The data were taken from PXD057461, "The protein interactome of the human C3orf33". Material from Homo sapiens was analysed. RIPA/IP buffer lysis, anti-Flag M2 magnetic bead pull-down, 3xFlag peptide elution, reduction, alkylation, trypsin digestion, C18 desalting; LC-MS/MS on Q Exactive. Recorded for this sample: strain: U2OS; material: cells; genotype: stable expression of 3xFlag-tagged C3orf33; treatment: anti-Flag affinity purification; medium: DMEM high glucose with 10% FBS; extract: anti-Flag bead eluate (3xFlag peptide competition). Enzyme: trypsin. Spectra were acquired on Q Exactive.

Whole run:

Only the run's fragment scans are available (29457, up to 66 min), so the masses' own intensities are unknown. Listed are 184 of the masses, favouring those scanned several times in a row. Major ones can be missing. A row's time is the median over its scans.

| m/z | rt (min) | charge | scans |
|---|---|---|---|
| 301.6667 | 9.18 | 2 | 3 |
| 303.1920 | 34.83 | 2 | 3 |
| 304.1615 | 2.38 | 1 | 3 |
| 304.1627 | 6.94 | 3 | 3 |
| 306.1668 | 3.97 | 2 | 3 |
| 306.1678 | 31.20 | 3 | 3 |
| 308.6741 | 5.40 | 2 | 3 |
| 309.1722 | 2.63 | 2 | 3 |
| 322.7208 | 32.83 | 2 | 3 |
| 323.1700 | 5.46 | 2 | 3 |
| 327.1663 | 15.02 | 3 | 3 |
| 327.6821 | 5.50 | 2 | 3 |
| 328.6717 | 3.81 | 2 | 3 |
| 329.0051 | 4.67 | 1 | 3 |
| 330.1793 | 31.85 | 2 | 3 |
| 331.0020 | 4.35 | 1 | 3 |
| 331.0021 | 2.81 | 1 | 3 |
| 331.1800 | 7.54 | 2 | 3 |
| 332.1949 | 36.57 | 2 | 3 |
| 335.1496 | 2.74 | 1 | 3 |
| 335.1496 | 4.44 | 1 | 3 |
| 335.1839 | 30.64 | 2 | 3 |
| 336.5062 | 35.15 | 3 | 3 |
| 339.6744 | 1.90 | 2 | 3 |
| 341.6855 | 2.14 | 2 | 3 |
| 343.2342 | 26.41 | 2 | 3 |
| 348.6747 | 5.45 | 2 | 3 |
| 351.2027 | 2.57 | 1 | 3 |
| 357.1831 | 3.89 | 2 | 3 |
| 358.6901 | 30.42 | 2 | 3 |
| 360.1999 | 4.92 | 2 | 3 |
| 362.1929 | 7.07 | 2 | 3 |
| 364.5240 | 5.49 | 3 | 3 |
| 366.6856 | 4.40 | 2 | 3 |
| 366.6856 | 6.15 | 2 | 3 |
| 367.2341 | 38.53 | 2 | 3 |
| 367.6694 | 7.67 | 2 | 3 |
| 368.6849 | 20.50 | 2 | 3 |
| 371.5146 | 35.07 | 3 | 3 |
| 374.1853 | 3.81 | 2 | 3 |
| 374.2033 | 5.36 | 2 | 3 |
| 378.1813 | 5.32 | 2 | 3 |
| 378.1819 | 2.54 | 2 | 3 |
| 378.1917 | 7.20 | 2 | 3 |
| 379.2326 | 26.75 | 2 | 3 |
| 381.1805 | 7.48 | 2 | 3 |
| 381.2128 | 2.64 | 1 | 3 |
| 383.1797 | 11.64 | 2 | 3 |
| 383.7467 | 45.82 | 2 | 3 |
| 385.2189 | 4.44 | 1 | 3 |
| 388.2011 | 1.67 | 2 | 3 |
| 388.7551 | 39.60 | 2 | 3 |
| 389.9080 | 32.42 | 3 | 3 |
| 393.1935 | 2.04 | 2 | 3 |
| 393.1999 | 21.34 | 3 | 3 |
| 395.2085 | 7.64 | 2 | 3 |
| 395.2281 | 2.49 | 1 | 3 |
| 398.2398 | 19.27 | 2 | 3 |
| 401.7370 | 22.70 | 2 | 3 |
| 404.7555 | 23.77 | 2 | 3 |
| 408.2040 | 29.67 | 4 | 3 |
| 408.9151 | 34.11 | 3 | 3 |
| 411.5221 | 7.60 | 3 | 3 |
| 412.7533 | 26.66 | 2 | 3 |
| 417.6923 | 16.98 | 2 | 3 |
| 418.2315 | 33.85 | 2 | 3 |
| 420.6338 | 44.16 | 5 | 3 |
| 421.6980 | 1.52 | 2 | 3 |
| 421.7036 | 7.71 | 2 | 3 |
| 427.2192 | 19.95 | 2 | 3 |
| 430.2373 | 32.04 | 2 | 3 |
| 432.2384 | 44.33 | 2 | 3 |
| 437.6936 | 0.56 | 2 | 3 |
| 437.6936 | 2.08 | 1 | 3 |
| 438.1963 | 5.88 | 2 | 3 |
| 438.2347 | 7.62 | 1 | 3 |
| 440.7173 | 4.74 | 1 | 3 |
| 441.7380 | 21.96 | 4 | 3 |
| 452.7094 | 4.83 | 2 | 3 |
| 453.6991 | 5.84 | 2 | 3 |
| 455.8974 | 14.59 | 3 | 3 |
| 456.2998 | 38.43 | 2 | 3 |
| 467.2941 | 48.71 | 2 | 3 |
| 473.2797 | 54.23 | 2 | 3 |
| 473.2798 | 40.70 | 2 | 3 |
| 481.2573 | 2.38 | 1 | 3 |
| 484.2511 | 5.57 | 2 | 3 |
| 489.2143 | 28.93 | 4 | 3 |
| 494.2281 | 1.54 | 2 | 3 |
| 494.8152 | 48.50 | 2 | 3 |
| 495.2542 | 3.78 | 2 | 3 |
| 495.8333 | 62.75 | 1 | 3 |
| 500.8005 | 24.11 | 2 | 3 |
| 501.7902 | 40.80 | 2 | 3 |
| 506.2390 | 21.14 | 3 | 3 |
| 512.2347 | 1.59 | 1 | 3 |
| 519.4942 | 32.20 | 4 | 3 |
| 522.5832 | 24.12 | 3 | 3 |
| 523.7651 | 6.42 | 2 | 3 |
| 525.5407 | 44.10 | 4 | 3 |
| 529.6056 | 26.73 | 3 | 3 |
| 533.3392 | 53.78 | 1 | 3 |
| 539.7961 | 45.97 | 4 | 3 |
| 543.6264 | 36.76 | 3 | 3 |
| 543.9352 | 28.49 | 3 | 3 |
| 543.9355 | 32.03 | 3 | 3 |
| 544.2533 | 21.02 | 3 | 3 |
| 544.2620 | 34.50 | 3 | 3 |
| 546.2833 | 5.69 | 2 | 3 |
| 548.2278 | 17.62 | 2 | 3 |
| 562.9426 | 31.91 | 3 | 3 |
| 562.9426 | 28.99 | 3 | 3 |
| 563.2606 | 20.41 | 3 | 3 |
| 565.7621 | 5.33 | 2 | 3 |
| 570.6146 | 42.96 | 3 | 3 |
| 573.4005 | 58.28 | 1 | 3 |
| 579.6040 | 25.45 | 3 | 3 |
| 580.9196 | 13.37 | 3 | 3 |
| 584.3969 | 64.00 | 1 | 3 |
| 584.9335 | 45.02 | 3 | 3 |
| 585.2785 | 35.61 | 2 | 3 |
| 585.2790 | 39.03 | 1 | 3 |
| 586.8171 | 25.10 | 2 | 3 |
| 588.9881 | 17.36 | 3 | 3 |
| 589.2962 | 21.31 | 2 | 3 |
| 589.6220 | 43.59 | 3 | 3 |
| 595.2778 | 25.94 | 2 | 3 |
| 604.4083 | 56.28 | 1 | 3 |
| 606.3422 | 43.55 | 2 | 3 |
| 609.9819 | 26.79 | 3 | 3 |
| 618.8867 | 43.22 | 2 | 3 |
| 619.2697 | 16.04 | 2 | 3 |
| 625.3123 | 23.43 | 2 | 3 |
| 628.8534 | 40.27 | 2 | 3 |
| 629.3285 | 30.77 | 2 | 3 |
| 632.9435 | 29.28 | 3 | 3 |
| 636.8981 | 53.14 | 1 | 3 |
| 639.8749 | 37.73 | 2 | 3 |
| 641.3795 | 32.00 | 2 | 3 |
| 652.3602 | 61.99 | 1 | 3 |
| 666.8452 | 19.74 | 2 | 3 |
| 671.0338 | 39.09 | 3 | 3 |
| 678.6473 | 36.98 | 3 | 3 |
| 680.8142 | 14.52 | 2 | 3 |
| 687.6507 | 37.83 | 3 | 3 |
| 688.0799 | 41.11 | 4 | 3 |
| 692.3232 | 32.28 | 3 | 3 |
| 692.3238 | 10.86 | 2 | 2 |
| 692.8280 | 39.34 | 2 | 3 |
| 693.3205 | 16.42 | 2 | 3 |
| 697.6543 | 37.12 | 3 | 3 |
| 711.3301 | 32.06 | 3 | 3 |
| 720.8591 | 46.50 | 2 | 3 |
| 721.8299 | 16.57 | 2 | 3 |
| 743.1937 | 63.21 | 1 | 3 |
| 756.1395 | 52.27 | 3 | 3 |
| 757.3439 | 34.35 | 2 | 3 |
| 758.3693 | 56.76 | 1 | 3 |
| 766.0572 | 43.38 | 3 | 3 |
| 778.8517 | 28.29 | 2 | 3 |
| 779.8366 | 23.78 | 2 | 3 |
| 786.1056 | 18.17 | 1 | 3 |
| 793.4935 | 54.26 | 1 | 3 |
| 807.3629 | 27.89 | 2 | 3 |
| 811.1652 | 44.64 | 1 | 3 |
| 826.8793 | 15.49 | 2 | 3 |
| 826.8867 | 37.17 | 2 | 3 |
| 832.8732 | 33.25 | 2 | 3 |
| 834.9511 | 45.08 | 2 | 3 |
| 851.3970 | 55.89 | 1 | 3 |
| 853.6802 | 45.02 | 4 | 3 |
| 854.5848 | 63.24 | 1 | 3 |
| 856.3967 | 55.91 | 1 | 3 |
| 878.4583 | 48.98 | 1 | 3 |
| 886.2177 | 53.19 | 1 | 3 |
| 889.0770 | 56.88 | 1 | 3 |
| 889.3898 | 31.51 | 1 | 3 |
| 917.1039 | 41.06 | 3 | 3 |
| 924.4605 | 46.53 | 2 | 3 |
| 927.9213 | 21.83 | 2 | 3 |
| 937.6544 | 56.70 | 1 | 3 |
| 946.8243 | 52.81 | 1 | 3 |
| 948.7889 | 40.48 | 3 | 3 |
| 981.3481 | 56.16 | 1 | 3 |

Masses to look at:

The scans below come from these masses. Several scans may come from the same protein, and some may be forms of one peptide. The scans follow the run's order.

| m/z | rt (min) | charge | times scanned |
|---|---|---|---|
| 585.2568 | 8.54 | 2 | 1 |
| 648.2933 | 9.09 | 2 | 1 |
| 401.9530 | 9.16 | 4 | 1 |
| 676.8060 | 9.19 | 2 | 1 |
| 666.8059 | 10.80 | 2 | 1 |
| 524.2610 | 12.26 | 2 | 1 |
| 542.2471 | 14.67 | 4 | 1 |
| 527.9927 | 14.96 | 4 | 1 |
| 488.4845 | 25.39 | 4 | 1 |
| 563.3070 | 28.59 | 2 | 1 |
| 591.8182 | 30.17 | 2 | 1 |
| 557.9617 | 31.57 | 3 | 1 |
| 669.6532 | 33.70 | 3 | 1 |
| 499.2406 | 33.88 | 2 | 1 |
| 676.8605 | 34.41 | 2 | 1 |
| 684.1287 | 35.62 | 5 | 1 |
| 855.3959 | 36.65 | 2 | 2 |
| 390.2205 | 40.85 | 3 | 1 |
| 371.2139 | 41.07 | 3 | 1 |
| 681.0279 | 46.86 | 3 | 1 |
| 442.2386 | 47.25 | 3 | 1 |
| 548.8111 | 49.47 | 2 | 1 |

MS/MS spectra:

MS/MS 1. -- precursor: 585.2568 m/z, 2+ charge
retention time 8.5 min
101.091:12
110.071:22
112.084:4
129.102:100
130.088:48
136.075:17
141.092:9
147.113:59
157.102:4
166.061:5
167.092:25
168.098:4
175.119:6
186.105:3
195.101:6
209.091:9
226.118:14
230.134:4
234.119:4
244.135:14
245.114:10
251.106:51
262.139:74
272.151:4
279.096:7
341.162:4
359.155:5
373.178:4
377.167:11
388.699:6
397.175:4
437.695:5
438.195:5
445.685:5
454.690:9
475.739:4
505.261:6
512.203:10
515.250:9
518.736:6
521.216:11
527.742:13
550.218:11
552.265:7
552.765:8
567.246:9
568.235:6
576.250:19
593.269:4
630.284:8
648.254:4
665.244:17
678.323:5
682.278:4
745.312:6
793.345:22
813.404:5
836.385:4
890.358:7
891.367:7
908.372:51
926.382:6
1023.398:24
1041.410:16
Ion assignments:
129.102 y1-H2O
130.088 y1-NH3
136.075 imm Y
147.113 y1
245.114 y2-NH3
262.139 y2
279.096 b2
359.155 y3-H2O
377.167 y3
388.699 y6++
397.175 b6++
437.695 y7-NH3++
438.195 y7-NH3++ 13C
445.685 b7-H2O++
454.690 b7++
505.261 y4
512.203 b8++
518.736 y8-H2O++
527.742 y8++
550.218 b4
576.250 p-H2O++
665.244 b5
793.345 b6
890.358 b7-H2O
891.367 b7-H2O 13C
908.372 b7
1023.398 b8
Match: DYDRDKDDK (very high)
From: Reticulocalbin-1 (RCN1, Q15293)

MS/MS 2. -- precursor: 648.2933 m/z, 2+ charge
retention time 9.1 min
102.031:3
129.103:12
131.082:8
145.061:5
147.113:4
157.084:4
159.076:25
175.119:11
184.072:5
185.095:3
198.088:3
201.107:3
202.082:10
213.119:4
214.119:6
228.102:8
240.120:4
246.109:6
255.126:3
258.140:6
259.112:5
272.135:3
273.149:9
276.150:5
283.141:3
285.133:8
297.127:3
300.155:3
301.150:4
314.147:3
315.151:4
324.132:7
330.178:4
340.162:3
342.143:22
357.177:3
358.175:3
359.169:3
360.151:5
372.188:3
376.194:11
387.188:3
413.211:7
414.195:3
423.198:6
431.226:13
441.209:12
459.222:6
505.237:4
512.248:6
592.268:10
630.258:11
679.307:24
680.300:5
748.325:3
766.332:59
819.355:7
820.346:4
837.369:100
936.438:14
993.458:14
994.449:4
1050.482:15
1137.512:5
Ion assignments:
131.082 a2
145.061 int GS
159.076 b2
175.119 y1
184.072 int SN-H2O
202.082 int SN
214.119 int GGV
246.109 b3
272.135 y2-NH3
301.150 int SGGV
342.143 b5-H2O
359.169 y3-NH3
360.151 b5
376.194 y3
431.226 a6
441.209 b6-H2O
459.222 b6
505.237 y4
512.248 b7-H2O
592.268 y5
679.307 y6
748.325 y7-H2O
766.332 y7
819.355 y8-H2O
820.346 y8-NH3
837.369 y8
936.438 y9
993.458 y10
1050.482 y11
1137.512 y12
Match: TGSGGVASSSESNR (very high)
From: Splicing factor 3A subunit 2 (SF3A2, Q15428)

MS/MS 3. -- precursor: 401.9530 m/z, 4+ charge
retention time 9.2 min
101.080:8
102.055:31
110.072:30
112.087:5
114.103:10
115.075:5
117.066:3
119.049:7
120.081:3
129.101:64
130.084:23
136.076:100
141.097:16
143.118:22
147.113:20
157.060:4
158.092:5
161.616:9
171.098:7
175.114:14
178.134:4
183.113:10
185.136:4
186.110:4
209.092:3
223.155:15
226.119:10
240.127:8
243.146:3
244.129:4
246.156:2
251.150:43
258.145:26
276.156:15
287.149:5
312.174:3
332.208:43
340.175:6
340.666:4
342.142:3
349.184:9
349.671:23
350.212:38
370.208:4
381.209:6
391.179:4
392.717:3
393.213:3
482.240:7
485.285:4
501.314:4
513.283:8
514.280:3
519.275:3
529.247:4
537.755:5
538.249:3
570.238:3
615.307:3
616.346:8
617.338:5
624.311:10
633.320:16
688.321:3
Ion assignments:
102.055 imm E
110.072 imm H
129.101 y1-H2O
136.076 imm Y
147.113 y1
223.155 a2
243.146 int KN
244.129 int DK
251.150 b2
258.145 y2-H2O
276.156 y2
332.208 b3-H2O
350.212 b3
381.209 y6++
391.179 y3
482.240 y8++
485.285 a4
513.283 b4
519.275 y4
537.755 y9-H2O++
538.249 y9-NH3++
615.307 y5-H2O
624.311 b5-H2O
633.320 y5
Match: HLVYESDKNKDEK (very high)
From: Reticulocalbin-1 (RCN1, Q15293)

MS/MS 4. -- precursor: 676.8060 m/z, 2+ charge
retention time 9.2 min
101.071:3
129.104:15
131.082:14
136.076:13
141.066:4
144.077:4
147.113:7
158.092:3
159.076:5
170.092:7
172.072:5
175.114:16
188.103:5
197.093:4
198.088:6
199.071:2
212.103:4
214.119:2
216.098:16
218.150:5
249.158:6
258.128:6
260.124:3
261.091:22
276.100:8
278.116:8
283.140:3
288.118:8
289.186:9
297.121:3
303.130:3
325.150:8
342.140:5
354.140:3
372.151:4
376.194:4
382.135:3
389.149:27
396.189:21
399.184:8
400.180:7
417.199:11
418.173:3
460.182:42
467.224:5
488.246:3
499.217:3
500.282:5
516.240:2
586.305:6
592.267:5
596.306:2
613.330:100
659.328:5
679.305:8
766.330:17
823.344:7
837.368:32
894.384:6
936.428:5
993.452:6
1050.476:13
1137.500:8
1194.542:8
Relative to scan 2, this peptide measures about 57.03 Da heavier. The peaks in common include scan 2's y5, y6, y7, y8, y9, y10, y11 and y12. Shifted by that mass: scan 2's b2 to 216.098, b3 to 303.130, b6 to 516.240.
Ion assignments:
131.082 a1
158.092 y1-NH3
159.076 b1
188.103 a2
198.088 b2-H2O
214.119 int GGV
216.098 b2
303.130 b3
342.140 b4-H2O
376.194 y3
488.246 a6
516.240 b6
592.267 y5
679.305 y6
766.330 y7
837.368 y8
936.428 y9
993.452 y10
1050.476 y11
1137.500 y12
1194.542 y13
Match: (cam)-TGSGGVASSSESNR (high)
From: Splicing factor 3A subunit 2 (SF3A2, Q15428)

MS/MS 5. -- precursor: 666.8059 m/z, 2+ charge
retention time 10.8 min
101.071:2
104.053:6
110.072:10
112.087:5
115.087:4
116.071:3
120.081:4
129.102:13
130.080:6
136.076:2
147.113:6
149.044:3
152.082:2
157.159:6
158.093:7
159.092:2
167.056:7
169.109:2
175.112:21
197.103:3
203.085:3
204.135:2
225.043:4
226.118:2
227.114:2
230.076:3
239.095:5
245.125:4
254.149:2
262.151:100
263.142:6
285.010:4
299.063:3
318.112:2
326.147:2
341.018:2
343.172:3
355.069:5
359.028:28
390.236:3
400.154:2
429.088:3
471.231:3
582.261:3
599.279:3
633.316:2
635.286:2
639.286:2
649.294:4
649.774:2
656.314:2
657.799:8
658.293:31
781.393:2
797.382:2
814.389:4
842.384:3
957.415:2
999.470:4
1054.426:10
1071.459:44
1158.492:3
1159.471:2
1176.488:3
Ion assignments:
101.071 imm Q
112.087 imm R-NH3
158.093 y1-NH3
159.092 imm W
197.103 b2-NH3
230.076 int ND
245.125 y2-NH3
262.151 y2
326.147 b3-NH3
343.172 b3
471.231 b4
582.261 b5-NH3
639.286 b6-NH3
656.314 b6
657.799 p-H2O++
658.293 p-NH3++
842.384 b7
1054.426 b9-NH3
1071.459 b9
1158.492 b10
1159.471 y10-NH3
Match: RGEQQGWNDSR (very high)
From: Intracellular hyaluronan-binding protein 4 (HABP4, Q5JVS0)

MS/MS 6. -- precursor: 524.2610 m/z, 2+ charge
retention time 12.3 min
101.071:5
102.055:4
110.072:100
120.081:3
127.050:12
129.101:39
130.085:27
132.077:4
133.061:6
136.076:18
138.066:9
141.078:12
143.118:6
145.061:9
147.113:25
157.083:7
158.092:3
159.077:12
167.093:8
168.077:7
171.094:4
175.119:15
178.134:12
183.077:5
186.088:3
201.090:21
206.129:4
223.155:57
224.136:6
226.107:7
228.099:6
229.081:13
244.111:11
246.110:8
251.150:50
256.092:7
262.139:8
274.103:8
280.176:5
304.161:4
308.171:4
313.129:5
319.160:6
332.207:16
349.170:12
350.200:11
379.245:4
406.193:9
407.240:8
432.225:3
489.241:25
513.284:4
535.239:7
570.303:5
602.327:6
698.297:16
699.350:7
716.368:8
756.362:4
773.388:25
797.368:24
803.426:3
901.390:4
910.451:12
Compared with scan 3, the neutral mass is about 557.28 Da lighter. The peaks in common include scan 3's b2, b4 and y1.
Ion assignments:
110.072 imm H
129.101 y1-H2O
130.085 y1-NH3
136.076 imm Y
147.113 y1
223.155 a2
246.110 int E(cam)S-CO
251.150 b2
256.092 int E(cam)S-H2O
262.139 y2
274.103 int E(cam)S
332.207 b3-H2O
349.170 y3
513.284 b4
535.239 y4
698.297 y5
699.350 b5
797.368 y6
901.390 b7
910.451 y7
Match: HLVYE(cam)SDK (moderate); alternatively HLVYESD(cam)K (very low)
Too few site-determining ions to place the modification firmly.
From: Reticulocalbin-1 (RCN1, Q15293)

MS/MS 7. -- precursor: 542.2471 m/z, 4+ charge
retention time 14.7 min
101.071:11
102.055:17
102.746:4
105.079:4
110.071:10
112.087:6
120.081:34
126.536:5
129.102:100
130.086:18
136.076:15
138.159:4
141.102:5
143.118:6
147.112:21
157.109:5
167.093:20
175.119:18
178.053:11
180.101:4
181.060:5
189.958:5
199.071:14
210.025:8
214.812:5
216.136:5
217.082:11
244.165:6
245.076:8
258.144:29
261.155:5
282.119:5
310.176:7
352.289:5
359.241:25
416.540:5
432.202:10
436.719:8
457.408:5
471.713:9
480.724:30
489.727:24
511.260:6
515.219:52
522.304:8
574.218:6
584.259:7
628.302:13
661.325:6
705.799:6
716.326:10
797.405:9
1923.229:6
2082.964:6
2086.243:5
Ion assignments:
101.071 imm Q
102.055 imm E
110.071 imm H
112.087 imm R-NH3
120.081 imm F
129.102 y1-H2O
130.086 y1-NH3
147.112 y1
261.155 y2
432.202 y7++
515.219 b4
628.302 b5
716.326 y6
Match: RQDDIKDESSEFSSH(cam)SNK (very low)
From: PAX3- and PAX7-binding protein 1 (PAXBP1, Q9Y5B6), if the peptide is right

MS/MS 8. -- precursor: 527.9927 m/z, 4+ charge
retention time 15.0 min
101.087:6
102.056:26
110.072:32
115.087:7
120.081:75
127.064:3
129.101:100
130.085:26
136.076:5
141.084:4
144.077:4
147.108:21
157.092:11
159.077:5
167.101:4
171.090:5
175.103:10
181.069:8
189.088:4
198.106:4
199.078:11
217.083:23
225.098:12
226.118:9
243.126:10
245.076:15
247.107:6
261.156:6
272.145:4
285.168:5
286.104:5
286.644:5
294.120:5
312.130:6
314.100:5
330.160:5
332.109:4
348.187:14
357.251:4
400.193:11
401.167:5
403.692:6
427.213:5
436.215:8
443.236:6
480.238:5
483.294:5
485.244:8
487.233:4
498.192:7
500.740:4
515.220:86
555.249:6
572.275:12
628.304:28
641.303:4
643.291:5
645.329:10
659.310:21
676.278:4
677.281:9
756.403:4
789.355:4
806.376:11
Ion assignments:
102.056 imm E
110.072 imm H
120.081 imm F
129.101 y1-H2O
130.085 y1-NH3
189.088 int ES-CO
217.083 int ES
225.098 int SH
243.126 y4++
245.076 int DE
261.156 y2
285.168 b2
286.644 y5++
294.120 int SSH-H2O
312.130 int SSH
314.100 int DES-H2O
330.160 y6++
332.109 int DES
348.187 y3
400.193 b3
403.692 y7++
427.213 b7-H2O++
436.215 b7++
485.244 y4
498.192 b4-NH3
500.740 b8++
515.220 b4
555.249 y10++
572.275 y5
628.304 b5
641.303 y6-H2O
643.291 b11-H2O++
659.310 y6
677.281 y12++
756.403 b6
789.355 y7-NH3
806.376 y7
Match: RQDDIKDESSEFSSHSNK (very high)
From: PAX3- and PAX7-binding protein 1 (PAXBP1, Q9Y5B6)

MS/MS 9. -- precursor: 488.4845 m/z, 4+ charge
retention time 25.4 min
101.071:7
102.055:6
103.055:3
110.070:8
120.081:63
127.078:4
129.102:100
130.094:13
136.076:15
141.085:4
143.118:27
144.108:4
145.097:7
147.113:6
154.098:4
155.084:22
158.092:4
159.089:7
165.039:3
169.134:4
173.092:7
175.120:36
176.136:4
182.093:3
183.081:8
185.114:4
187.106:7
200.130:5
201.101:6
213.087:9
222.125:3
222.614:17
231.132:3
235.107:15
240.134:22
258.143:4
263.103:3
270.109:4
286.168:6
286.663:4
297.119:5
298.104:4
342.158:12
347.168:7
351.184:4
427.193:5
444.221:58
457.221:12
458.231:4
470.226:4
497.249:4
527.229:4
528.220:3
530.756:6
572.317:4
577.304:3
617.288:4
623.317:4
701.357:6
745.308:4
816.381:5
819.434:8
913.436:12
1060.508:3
Ion assignments:
101.071 a1
102.055 imm E
120.081 imm F
145.097 int TA-CO
158.092 y1-NH3
173.092 int TA
175.120 y1
182.093 b2-H2O
213.087 int PD
222.614 y4++
235.107 int DF-CO
240.134 int EK-H2O
258.143 int EK
263.103 int DF
270.109 int PGD
286.663 y5++
297.119 b3-H2O
298.104 b3-NH3
347.168 y3
351.184 y6++
427.193 y4-NH3
444.221 y4
457.221 y8++
470.226 int PDEK
497.249 y13+++
530.756 y9++
572.317 y5
701.357 y6
745.308 b7-H2O
816.381 y7
913.436 y8
1060.508 y9
Match: QADFTAEKFPDEKPGDR (very high)
From: Intracellular hyaluronan-binding protein 4 (HABP4, Q5JVS0)

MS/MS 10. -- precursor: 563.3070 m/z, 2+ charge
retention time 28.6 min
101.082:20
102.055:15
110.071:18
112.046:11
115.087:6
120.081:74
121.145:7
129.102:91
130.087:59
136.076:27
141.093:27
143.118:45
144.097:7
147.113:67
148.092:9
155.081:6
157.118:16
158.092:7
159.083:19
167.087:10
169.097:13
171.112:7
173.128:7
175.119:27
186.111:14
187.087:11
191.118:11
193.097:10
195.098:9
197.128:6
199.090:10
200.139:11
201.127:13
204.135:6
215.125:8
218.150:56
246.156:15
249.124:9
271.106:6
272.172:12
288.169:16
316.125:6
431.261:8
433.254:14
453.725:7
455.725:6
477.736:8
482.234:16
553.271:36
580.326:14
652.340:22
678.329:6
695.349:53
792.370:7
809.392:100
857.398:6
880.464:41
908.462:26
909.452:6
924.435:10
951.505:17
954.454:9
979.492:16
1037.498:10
Ion assignments:
120.081 imm F
129.102 y1-H2O
130.087 y1-NH3
136.076 imm Y
143.118 int VA-CO
147.113 y1
171.112 int VA
200.139 y2-H2O
218.150 y2
431.261 y4
433.254 b3
580.326 b4
678.329 b5-NH3
695.349 b5
792.370 b6-NH3
809.392 b6
880.464 a7
908.462 b7
951.505 a8
979.492 b8
Match: RYIFDNVAK (very high)
From: Reticulocalbin-1 (RCN1, Q15293)

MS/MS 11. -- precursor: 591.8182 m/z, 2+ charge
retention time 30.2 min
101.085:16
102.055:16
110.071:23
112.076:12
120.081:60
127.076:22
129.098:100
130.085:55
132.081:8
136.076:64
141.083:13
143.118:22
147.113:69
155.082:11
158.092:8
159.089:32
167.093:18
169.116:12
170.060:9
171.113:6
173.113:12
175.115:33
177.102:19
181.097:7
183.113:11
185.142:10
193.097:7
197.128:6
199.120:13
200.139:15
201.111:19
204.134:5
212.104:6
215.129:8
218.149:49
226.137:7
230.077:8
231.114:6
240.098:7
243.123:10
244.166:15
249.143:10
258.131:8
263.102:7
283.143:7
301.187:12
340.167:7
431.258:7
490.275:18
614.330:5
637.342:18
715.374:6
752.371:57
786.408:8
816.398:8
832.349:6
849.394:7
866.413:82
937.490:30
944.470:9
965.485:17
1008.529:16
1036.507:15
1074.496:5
Relative to scan 10, this peptide measures about 57.02 Da heavier. The peaks in common include scan 10's y1, y2 and y4. Shifted by that mass: scan 10's b3 to 490.275, b4 to 637.342, b5 to 752.371, b6 to 866.413, b7 to 965.485.
Ion assignments:
120.081 imm F
130.085 y1-NH3
136.076 imm Y
143.118 int VA-CO
147.113 y1
171.113 int VA
200.139 y2-H2O
218.149 y2
230.077 int DN
263.102 int FD
431.258 y4
490.275 b3
637.342 b4
752.371 b5
849.394 b6-NH3
866.413 b6
937.490 a7
965.485 b7
1008.529 a8
1036.507 b8
Match: (cam)-RYIFDNVAK (low)
From: Reticulocalbin-1 (RCN1, Q15293), if the peptide is right

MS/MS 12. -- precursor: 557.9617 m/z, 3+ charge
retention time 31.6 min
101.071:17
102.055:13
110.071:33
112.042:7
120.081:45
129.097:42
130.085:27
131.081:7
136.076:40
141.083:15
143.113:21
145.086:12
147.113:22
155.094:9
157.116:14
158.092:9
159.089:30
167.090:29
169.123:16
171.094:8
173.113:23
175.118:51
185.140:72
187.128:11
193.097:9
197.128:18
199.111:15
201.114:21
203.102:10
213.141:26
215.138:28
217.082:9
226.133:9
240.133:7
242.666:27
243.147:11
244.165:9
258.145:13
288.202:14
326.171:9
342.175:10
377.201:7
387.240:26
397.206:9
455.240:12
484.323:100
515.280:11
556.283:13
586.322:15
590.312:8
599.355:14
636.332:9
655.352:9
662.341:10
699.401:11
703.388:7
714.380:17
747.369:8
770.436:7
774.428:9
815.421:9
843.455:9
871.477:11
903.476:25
Ion assignments:
110.071 imm H
120.081 imm F
158.092 y1-NH3
175.118 y1
242.666 y4++
288.202 y2
455.240 b3
484.323 y4
556.283 b4
599.355 y5
655.352 b5
714.380 y6
815.421 y7
Match: (cam)-IFHTVTTTDDPVIR (low); alternatively IFH(cam)TVTTTDDPVIR (very low)
Too few site-determining ions to place the modification firmly.
From: Eukaryotic translation initiation factor 3 subunit D (EIF3D, O15371), if the peptide is right

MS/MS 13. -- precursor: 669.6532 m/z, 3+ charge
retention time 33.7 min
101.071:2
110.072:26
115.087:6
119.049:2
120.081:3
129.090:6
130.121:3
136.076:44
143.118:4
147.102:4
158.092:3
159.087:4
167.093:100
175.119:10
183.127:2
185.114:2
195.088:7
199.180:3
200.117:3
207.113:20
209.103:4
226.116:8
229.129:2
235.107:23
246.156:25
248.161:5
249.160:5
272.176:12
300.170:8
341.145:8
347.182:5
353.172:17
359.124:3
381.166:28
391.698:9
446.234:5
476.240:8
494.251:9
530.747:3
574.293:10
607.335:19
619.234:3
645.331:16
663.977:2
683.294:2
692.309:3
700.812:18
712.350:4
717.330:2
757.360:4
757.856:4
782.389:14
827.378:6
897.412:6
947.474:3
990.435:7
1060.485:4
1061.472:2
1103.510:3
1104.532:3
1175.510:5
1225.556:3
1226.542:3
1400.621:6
Ion assignments:
101.071 imm Q
110.072 imm H
136.076 imm Y
158.092 y1-NH3
167.093 a1
175.119 y1
209.103 int HA
229.129 y2-NH3
246.156 y2
272.176 int WI-CO
300.170 int WI
341.145 int PQD
353.172 a2
381.166 b2
391.698 y7++
446.234 y4
476.240 b3-H2O
494.251 b3
530.747 y9++
574.293 y5
607.335 b4
619.234 int PQDYD
645.331 y6
663.977 p-NH3+++
700.812 y12++
717.330 b11++
757.360 y13++
757.856 y13++ 13C
782.389 y7
897.412 y8
947.474 b7
1060.485 y9
1175.510 y10
1225.556 b9
1400.621 y12
Match: H(cam)WILPQDYDHAQAEAR (low); alternatively (cam)-HWILPQDYDHAQAEAR (very low)
Too few site-determining ions to place the modification firmly.
From: Reticulocalbin-1 (RCN1, Q15293)

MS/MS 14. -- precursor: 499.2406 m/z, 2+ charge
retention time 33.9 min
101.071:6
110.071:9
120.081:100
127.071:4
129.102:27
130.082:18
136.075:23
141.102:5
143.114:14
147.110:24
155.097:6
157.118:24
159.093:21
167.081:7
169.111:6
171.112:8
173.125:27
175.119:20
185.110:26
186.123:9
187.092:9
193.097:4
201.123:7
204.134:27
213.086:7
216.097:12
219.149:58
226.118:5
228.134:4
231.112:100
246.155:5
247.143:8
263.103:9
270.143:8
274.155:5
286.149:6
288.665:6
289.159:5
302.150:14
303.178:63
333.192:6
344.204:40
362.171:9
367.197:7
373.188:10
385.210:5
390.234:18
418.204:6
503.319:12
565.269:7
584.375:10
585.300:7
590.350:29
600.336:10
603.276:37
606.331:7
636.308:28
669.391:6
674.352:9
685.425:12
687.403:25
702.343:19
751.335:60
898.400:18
Ion assignments:
101.071 imm Q
120.081 imm F
175.119 y1
219.149 a2
247.143 b2
286.149 y2-NH3
303.178 y2
362.171 b3
418.204 y3
565.269 y4
636.308 y5
751.335 y6
898.400 y7
Match: VFDAFDQR (very high)
From: Intracellular hyaluronan-binding protein 4 (HABP4, Q5JVS0)

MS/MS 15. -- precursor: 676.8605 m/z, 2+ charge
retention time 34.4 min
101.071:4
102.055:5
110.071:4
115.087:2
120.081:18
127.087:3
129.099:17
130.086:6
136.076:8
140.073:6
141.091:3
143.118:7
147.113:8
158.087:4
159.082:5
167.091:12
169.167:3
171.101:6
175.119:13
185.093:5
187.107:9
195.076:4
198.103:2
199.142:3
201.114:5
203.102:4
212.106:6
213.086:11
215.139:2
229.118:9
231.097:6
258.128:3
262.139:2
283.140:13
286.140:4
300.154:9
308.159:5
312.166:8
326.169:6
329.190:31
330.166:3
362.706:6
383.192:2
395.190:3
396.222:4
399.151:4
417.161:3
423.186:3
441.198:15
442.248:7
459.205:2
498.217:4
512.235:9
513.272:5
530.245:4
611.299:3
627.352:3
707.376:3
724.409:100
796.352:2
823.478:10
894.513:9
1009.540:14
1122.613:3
Ion assignments:
102.055 a1
175.119 y1
203.102 a2
213.086 b2-H2O
215.139 int TI
229.118 int ID
231.097 b2
283.140 int PNA
286.140 int DAV
300.154 int IDA
312.166 y3-NH3
326.169 b3-H2O
329.190 y3
330.166 int TID
362.706 y7++
383.192 int DAVP
396.222 int PNAI
441.198 b4-H2O
459.205 b4
512.235 b5-H2O
530.245 b5
611.299 b6-H2O
627.352 y6
707.376 y7-NH3
724.409 y7
823.478 y8
894.513 y9
1009.540 y10
1122.613 y11
Match: ETIDAVPNAIPGR (very high)
From: BUB3-interacting and GLEBS motif-containing protein ZNF207 (ZNF207, O43670)

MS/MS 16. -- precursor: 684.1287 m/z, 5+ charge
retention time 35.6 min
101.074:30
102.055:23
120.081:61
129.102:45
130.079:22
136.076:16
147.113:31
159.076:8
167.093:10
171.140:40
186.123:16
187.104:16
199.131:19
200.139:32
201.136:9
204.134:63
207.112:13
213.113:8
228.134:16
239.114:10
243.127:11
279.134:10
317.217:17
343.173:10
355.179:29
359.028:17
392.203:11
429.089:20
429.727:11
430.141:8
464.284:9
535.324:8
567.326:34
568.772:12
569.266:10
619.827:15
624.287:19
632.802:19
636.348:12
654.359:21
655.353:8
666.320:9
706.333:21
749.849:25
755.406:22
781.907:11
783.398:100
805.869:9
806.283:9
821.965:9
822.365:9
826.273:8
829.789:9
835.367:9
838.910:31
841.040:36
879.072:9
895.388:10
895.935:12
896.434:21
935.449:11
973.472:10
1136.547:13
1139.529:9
Ion assignments:
102.055 imm E
120.081 imm F
129.102 y1-H2O
136.076 imm Y
147.113 y1
186.123 y2-H2O
187.104 y2-NH3
204.134 y2
317.217 y3
343.173 int GER
392.203 b7++
429.727 y7++
464.284 y4
535.324 y5
567.326 b5
568.772 y9++
619.827 b11++
624.287 y10-NH3++
632.802 y10++
636.348 b6-H2O
654.359 b6
706.333 y11++
749.849 y12++
755.406 a7
783.398 b7
838.910 b15++
841.040 y21+++
895.935 b16++
896.434 b16++ 13C
973.472 y8
1136.547 y9
Match: VVRPDSELGERPPEDNQSFQYDH(cam)EAFLGK (low); alternatively VVRPDSELGERPPEDNQSFQYDHE(cam)AFLGK (very low)
Too few site-determining ions to place the modification firmly.
From: Reticulocalbin-1 (RCN1, Q15293), if the peptide is right

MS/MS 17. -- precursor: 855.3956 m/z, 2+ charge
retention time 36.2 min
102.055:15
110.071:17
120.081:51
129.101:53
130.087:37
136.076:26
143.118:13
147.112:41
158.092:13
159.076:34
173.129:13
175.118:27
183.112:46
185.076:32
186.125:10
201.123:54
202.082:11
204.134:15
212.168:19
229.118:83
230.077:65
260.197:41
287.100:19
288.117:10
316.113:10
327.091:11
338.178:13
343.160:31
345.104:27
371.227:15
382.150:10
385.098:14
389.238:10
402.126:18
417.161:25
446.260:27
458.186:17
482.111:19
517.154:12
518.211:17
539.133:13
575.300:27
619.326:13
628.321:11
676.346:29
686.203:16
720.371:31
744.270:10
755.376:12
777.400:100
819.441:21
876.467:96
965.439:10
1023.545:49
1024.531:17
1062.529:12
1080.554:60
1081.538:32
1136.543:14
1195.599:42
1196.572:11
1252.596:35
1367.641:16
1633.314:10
Ion assignments:
102.055 imm E
120.081 imm F
129.101 y1-H2O
130.087 y1-NH3
147.112 y1
201.123 a2
202.082 int DN-CO
229.118 b2
230.077 int DN
260.197 y2
287.100 int NDG
288.117 int TE(cam)
316.113 int E(cam)E
343.160 b3
345.104 int DND
371.227 y3-H2O
389.238 y3
402.126 int DNDG
417.161 int TE(cam)E
458.186 b4
518.211 int TTE(cam)E
575.300 y4
676.346 y5
777.400 y6
876.467 y7
1023.545 y8
1062.529 y9-H2O
1080.554 y9
1195.599 y10
1252.596 y11
1367.641 y12
Match: IDNDGDGFVTTE(cam)ELK (low); alternatively IDNDGDGFVTTEE(cam)LK (very low)
Too few site-determining ions to place the modification firmly.
From: Reticulocalbin-1 (RCN1, Q15293), if the peptide is right

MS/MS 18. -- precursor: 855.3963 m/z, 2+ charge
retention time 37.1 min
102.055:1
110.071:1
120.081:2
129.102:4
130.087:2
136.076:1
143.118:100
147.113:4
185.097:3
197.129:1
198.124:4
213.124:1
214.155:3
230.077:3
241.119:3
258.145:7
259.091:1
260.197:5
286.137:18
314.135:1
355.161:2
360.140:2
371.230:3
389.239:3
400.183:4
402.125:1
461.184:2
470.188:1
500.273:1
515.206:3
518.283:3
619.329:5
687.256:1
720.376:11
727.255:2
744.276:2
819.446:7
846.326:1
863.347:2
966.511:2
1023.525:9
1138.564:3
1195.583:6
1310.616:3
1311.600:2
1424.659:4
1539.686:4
Ion assignments:
102.055 imm E
120.081 imm F
129.102 y1-H2O
130.087 y1-NH3
143.118 a1
147.113 y1
230.077 int DN
258.145 a2
259.091 int EE
260.197 y2
286.137 b2
360.140 int TEE
371.230 y3-H2O
389.239 y3
400.183 b3
402.125 int DNDG
461.184 int TTEE
500.273 y4-H2O
515.206 b4
518.283 y4
619.329 y5
687.256 b6
720.376 y6
727.255 b7-NH3
744.276 b7
819.446 y7
966.511 y8
1023.525 y9
1138.564 y10
1195.583 y11
1310.616 y12
1424.659 y13
1539.686 y14
Match: (cam)-IDNDGDGFVTTEELK (high)
From: Reticulocalbin-1 (RCN1, Q15293)

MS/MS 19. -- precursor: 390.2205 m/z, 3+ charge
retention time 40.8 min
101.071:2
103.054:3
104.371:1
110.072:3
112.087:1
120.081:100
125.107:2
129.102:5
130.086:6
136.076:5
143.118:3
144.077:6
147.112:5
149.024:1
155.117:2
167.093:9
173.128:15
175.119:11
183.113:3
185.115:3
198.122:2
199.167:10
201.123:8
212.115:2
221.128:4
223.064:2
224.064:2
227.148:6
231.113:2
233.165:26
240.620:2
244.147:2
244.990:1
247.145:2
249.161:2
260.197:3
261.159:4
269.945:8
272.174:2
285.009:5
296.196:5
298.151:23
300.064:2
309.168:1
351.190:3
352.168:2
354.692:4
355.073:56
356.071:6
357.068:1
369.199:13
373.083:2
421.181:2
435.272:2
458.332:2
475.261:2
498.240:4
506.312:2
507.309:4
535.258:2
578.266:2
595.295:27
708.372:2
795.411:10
Ion assignments:
110.072 imm H
112.087 imm R-NH3
120.081 imm F
173.128 int LS-CO
175.119 y1
183.113 int LS-H2O
201.123 int LS
233.165 a2
240.620 y3-H2O++
261.159 b2
298.151 y4++
351.190 y2-H2O
352.168 y2-NH3
354.692 y5++
369.199 y2
421.181 int PEH(cam)
498.240 y3
578.266 y4-NH3
595.295 y4
708.372 y5
795.411 y6
Match: FLLSLPEH(cam)R (moderate)
From: 26S proteasome non-ATPase regulatory subunit 6 (PSMD6, Q15008), if the peptide is right

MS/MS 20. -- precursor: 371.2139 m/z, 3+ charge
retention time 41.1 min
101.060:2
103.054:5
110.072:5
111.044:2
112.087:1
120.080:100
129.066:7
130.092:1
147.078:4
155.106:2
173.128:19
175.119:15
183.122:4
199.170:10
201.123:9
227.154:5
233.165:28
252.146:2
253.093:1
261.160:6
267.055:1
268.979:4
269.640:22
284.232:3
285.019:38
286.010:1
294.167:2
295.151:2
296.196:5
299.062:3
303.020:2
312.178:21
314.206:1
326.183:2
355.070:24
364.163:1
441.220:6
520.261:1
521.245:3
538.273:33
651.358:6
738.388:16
Ion assignments:
110.072 imm H
112.087 imm R-NH3
120.080 imm F
173.128 int LS-CO
175.119 y1
201.123 int LS
233.165 a2
261.160 b2
269.640 y4++
294.167 y2-H2O
295.151 y2-NH3
296.196 int LLS-H2O
312.178 y2
314.206 int LLS
326.183 y5++
364.163 int PEH
441.220 y3
520.261 y4-H2O
521.245 y4-NH3
538.273 y4
651.358 y5
738.388 y6
Match: FLLSLPEHR (very high)
From: 26S proteasome non-ATPase regulatory subunit 6 (PSMD6, Q15008)

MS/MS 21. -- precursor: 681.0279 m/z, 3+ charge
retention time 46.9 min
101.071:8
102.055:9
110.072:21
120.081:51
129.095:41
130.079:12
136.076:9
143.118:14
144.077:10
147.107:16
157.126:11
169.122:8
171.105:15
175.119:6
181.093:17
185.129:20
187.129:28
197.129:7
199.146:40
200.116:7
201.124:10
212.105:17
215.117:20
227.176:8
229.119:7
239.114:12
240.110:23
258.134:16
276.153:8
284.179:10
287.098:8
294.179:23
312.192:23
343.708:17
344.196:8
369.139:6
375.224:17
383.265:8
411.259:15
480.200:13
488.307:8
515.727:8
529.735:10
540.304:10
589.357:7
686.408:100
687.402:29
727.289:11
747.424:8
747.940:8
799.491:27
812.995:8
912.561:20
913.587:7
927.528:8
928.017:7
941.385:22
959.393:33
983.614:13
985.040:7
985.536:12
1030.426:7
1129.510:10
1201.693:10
Ion assignments:
101.071 imm Q
102.055 a1
276.153 y2
294.179 int LPT-H2O
312.192 int LPT
343.708 y6++
369.139 b3-H2O
375.224 y3
411.259 int PTIV
480.200 b8++
488.307 y4
529.735 b9++
540.304 int PTIVE
589.357 y5
686.408 y6
727.289 b6-H2O
799.491 y7
941.385 b8-H2O
959.393 b8
983.614 y9
1129.510 b10
Match: EQEKDDVDVALLPTIVEK (very high)
From: PAX3- and PAX7-binding protein 1 (PAXBP1, Q9Y5B6)

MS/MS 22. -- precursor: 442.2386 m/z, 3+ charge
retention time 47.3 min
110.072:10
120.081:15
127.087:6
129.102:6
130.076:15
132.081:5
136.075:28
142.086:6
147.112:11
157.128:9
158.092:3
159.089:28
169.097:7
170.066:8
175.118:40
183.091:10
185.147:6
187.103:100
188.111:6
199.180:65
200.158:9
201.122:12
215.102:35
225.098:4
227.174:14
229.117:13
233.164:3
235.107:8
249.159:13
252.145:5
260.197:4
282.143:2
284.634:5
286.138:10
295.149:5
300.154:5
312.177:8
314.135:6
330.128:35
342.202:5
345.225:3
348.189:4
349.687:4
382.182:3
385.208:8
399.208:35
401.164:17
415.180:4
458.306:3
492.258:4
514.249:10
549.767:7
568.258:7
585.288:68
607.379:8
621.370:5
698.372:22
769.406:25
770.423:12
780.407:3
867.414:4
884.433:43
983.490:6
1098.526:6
Ion assignments:
110.072 imm H
158.092 y1-NH3
159.089 imm W
175.118 y1
199.180 a2
201.122 int ID-CO
215.102 int DV
225.098 int SH
227.174 b2
229.117 int ID
284.634 y4-NH3++
286.138 int VDA
295.149 y2-NH3
300.154 int DAL
312.177 y2
330.128 int DVD
342.202 b3
349.687 y5++
382.182 y3-NH3
385.208 y6++
399.208 y3
401.164 int DVDA
492.258 y8++
549.767 y9++
568.258 y4-NH3
585.288 y4
698.372 y5
769.406 y6
867.414 y7-NH3
884.433 y7
1098.526 y9
Match: IIDVDALWSHR (very high)
From: Uncharacterized protein KIAA1671 (KIAA1671, Q9BY89)

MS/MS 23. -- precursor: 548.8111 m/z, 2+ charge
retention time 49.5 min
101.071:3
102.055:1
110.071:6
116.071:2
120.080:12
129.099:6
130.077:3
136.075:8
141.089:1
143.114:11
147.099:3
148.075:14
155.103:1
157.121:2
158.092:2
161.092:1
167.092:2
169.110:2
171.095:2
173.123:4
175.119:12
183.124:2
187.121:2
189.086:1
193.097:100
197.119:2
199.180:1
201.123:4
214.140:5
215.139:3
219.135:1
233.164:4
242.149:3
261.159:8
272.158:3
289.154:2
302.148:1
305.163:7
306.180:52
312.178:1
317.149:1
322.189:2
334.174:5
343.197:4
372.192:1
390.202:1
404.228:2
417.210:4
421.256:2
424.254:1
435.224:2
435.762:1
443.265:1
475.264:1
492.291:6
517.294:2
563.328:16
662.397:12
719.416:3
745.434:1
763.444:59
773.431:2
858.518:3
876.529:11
Ion assignments:
120.080 imm F
136.075 imm Y
158.092 y1-NH3
175.119 y1
193.097 a2
215.139 int LT
233.164 int LF-CO
261.159 int LF
306.180 a3
334.174 b3
745.434 y6-H2O
763.444 y6
858.518 y7-H2O
876.529 y7
Match: GYLLFLTNR (low)
From: Putative signal peptidase complex catalytic subunit SEC11B (SEC11B, P0C7V7), if the peptide is right

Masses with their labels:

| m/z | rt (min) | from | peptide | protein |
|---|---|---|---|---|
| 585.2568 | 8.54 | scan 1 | DYDRDKDDK | RCN1 |
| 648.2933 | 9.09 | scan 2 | TGSGGVASSSESNR | SF3A2 |
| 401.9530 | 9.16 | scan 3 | HLVYESDKNKDEK | RCN1 |
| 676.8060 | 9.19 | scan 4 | (cam)-TGSGGVASSSESNR | SF3A2 |
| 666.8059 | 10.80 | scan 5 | RGEQQGWNDSR | HABP4 |
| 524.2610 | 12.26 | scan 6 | HLVYE(cam)SDK (site uncertain) | RCN1 |
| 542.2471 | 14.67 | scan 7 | RQDDIKDESSEFSSH(cam)SNK (only a guess) | PAXBP1, if the peptide is right |
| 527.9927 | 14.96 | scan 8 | RQDDIKDESSEFSSHSNK | PAXBP1 |
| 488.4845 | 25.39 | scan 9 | QADFTAEKFPDEKPGDR | HABP4 |
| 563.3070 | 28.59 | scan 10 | RYIFDNVAK | RCN1 |
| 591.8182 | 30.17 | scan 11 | (cam)-RYIFDNVAK (uncertain) | RCN1, if the peptide is right |
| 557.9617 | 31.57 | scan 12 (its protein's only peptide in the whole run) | (cam)-IFHTVTTTDDPVIR (uncertain) | EIF3D, if the peptide is right (rests on one peptide) |
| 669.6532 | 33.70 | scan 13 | H(cam)WILPQDYDHAQAEAR (site uncertain) | RCN1 |
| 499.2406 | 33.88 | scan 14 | VFDAFDQR | HABP4 |
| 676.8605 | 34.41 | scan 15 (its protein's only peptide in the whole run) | ETIDAVPNAIPGR | ZNF207 (rests on one peptide) |
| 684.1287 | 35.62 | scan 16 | VVRPDSELGERPPEDNQSFQYDH(cam)EAFLGK (uncertain) | RCN1, if the peptide is right |
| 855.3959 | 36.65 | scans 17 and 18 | (cam)-IDNDGDGFVTTEELK | RCN1 |
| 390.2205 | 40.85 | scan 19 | FLLSLPEH(cam)R (uncertain) | PSMD6, if the peptide is right |
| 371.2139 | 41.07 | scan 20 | FLLSLPEHR | PSMD6 |
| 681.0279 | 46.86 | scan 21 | EQEKDDVDVALLPTIVEK | PAXBP1 |
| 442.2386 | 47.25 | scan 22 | IIDVDALWSHR | KIAA1671 |
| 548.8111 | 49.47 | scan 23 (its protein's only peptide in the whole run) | GYLLFLTNR (only a guess) | SEC11B, if the peptide is right (rests on one peptide) |

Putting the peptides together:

- Scans 1, 3, 6, 10, 13 and 18: 6 peptides of Reticulocalbin-1 (RCN1, Q15293). These scans cover residues 91-105, 114-122, 126-134 and 271-299 of its 331 residues. Scans 11, 16 and 17 may belong here too.
- Scans 5, 9 and 14: 3 peptides of Intracellular hyaluronan-binding protein 4 (HABP4, Q5JVS0). These scans cover residues 124-134, 159-175 and 204-211 of its 413 residues.
- Scans 8 and 21: 2 peptides of PAX3- and PAX7-binding protein 1 (PAXBP1, Q9Y5B6). These scans cover residues 487-504 and 665-682 of its 917 residues. Scan 7 may belong here too.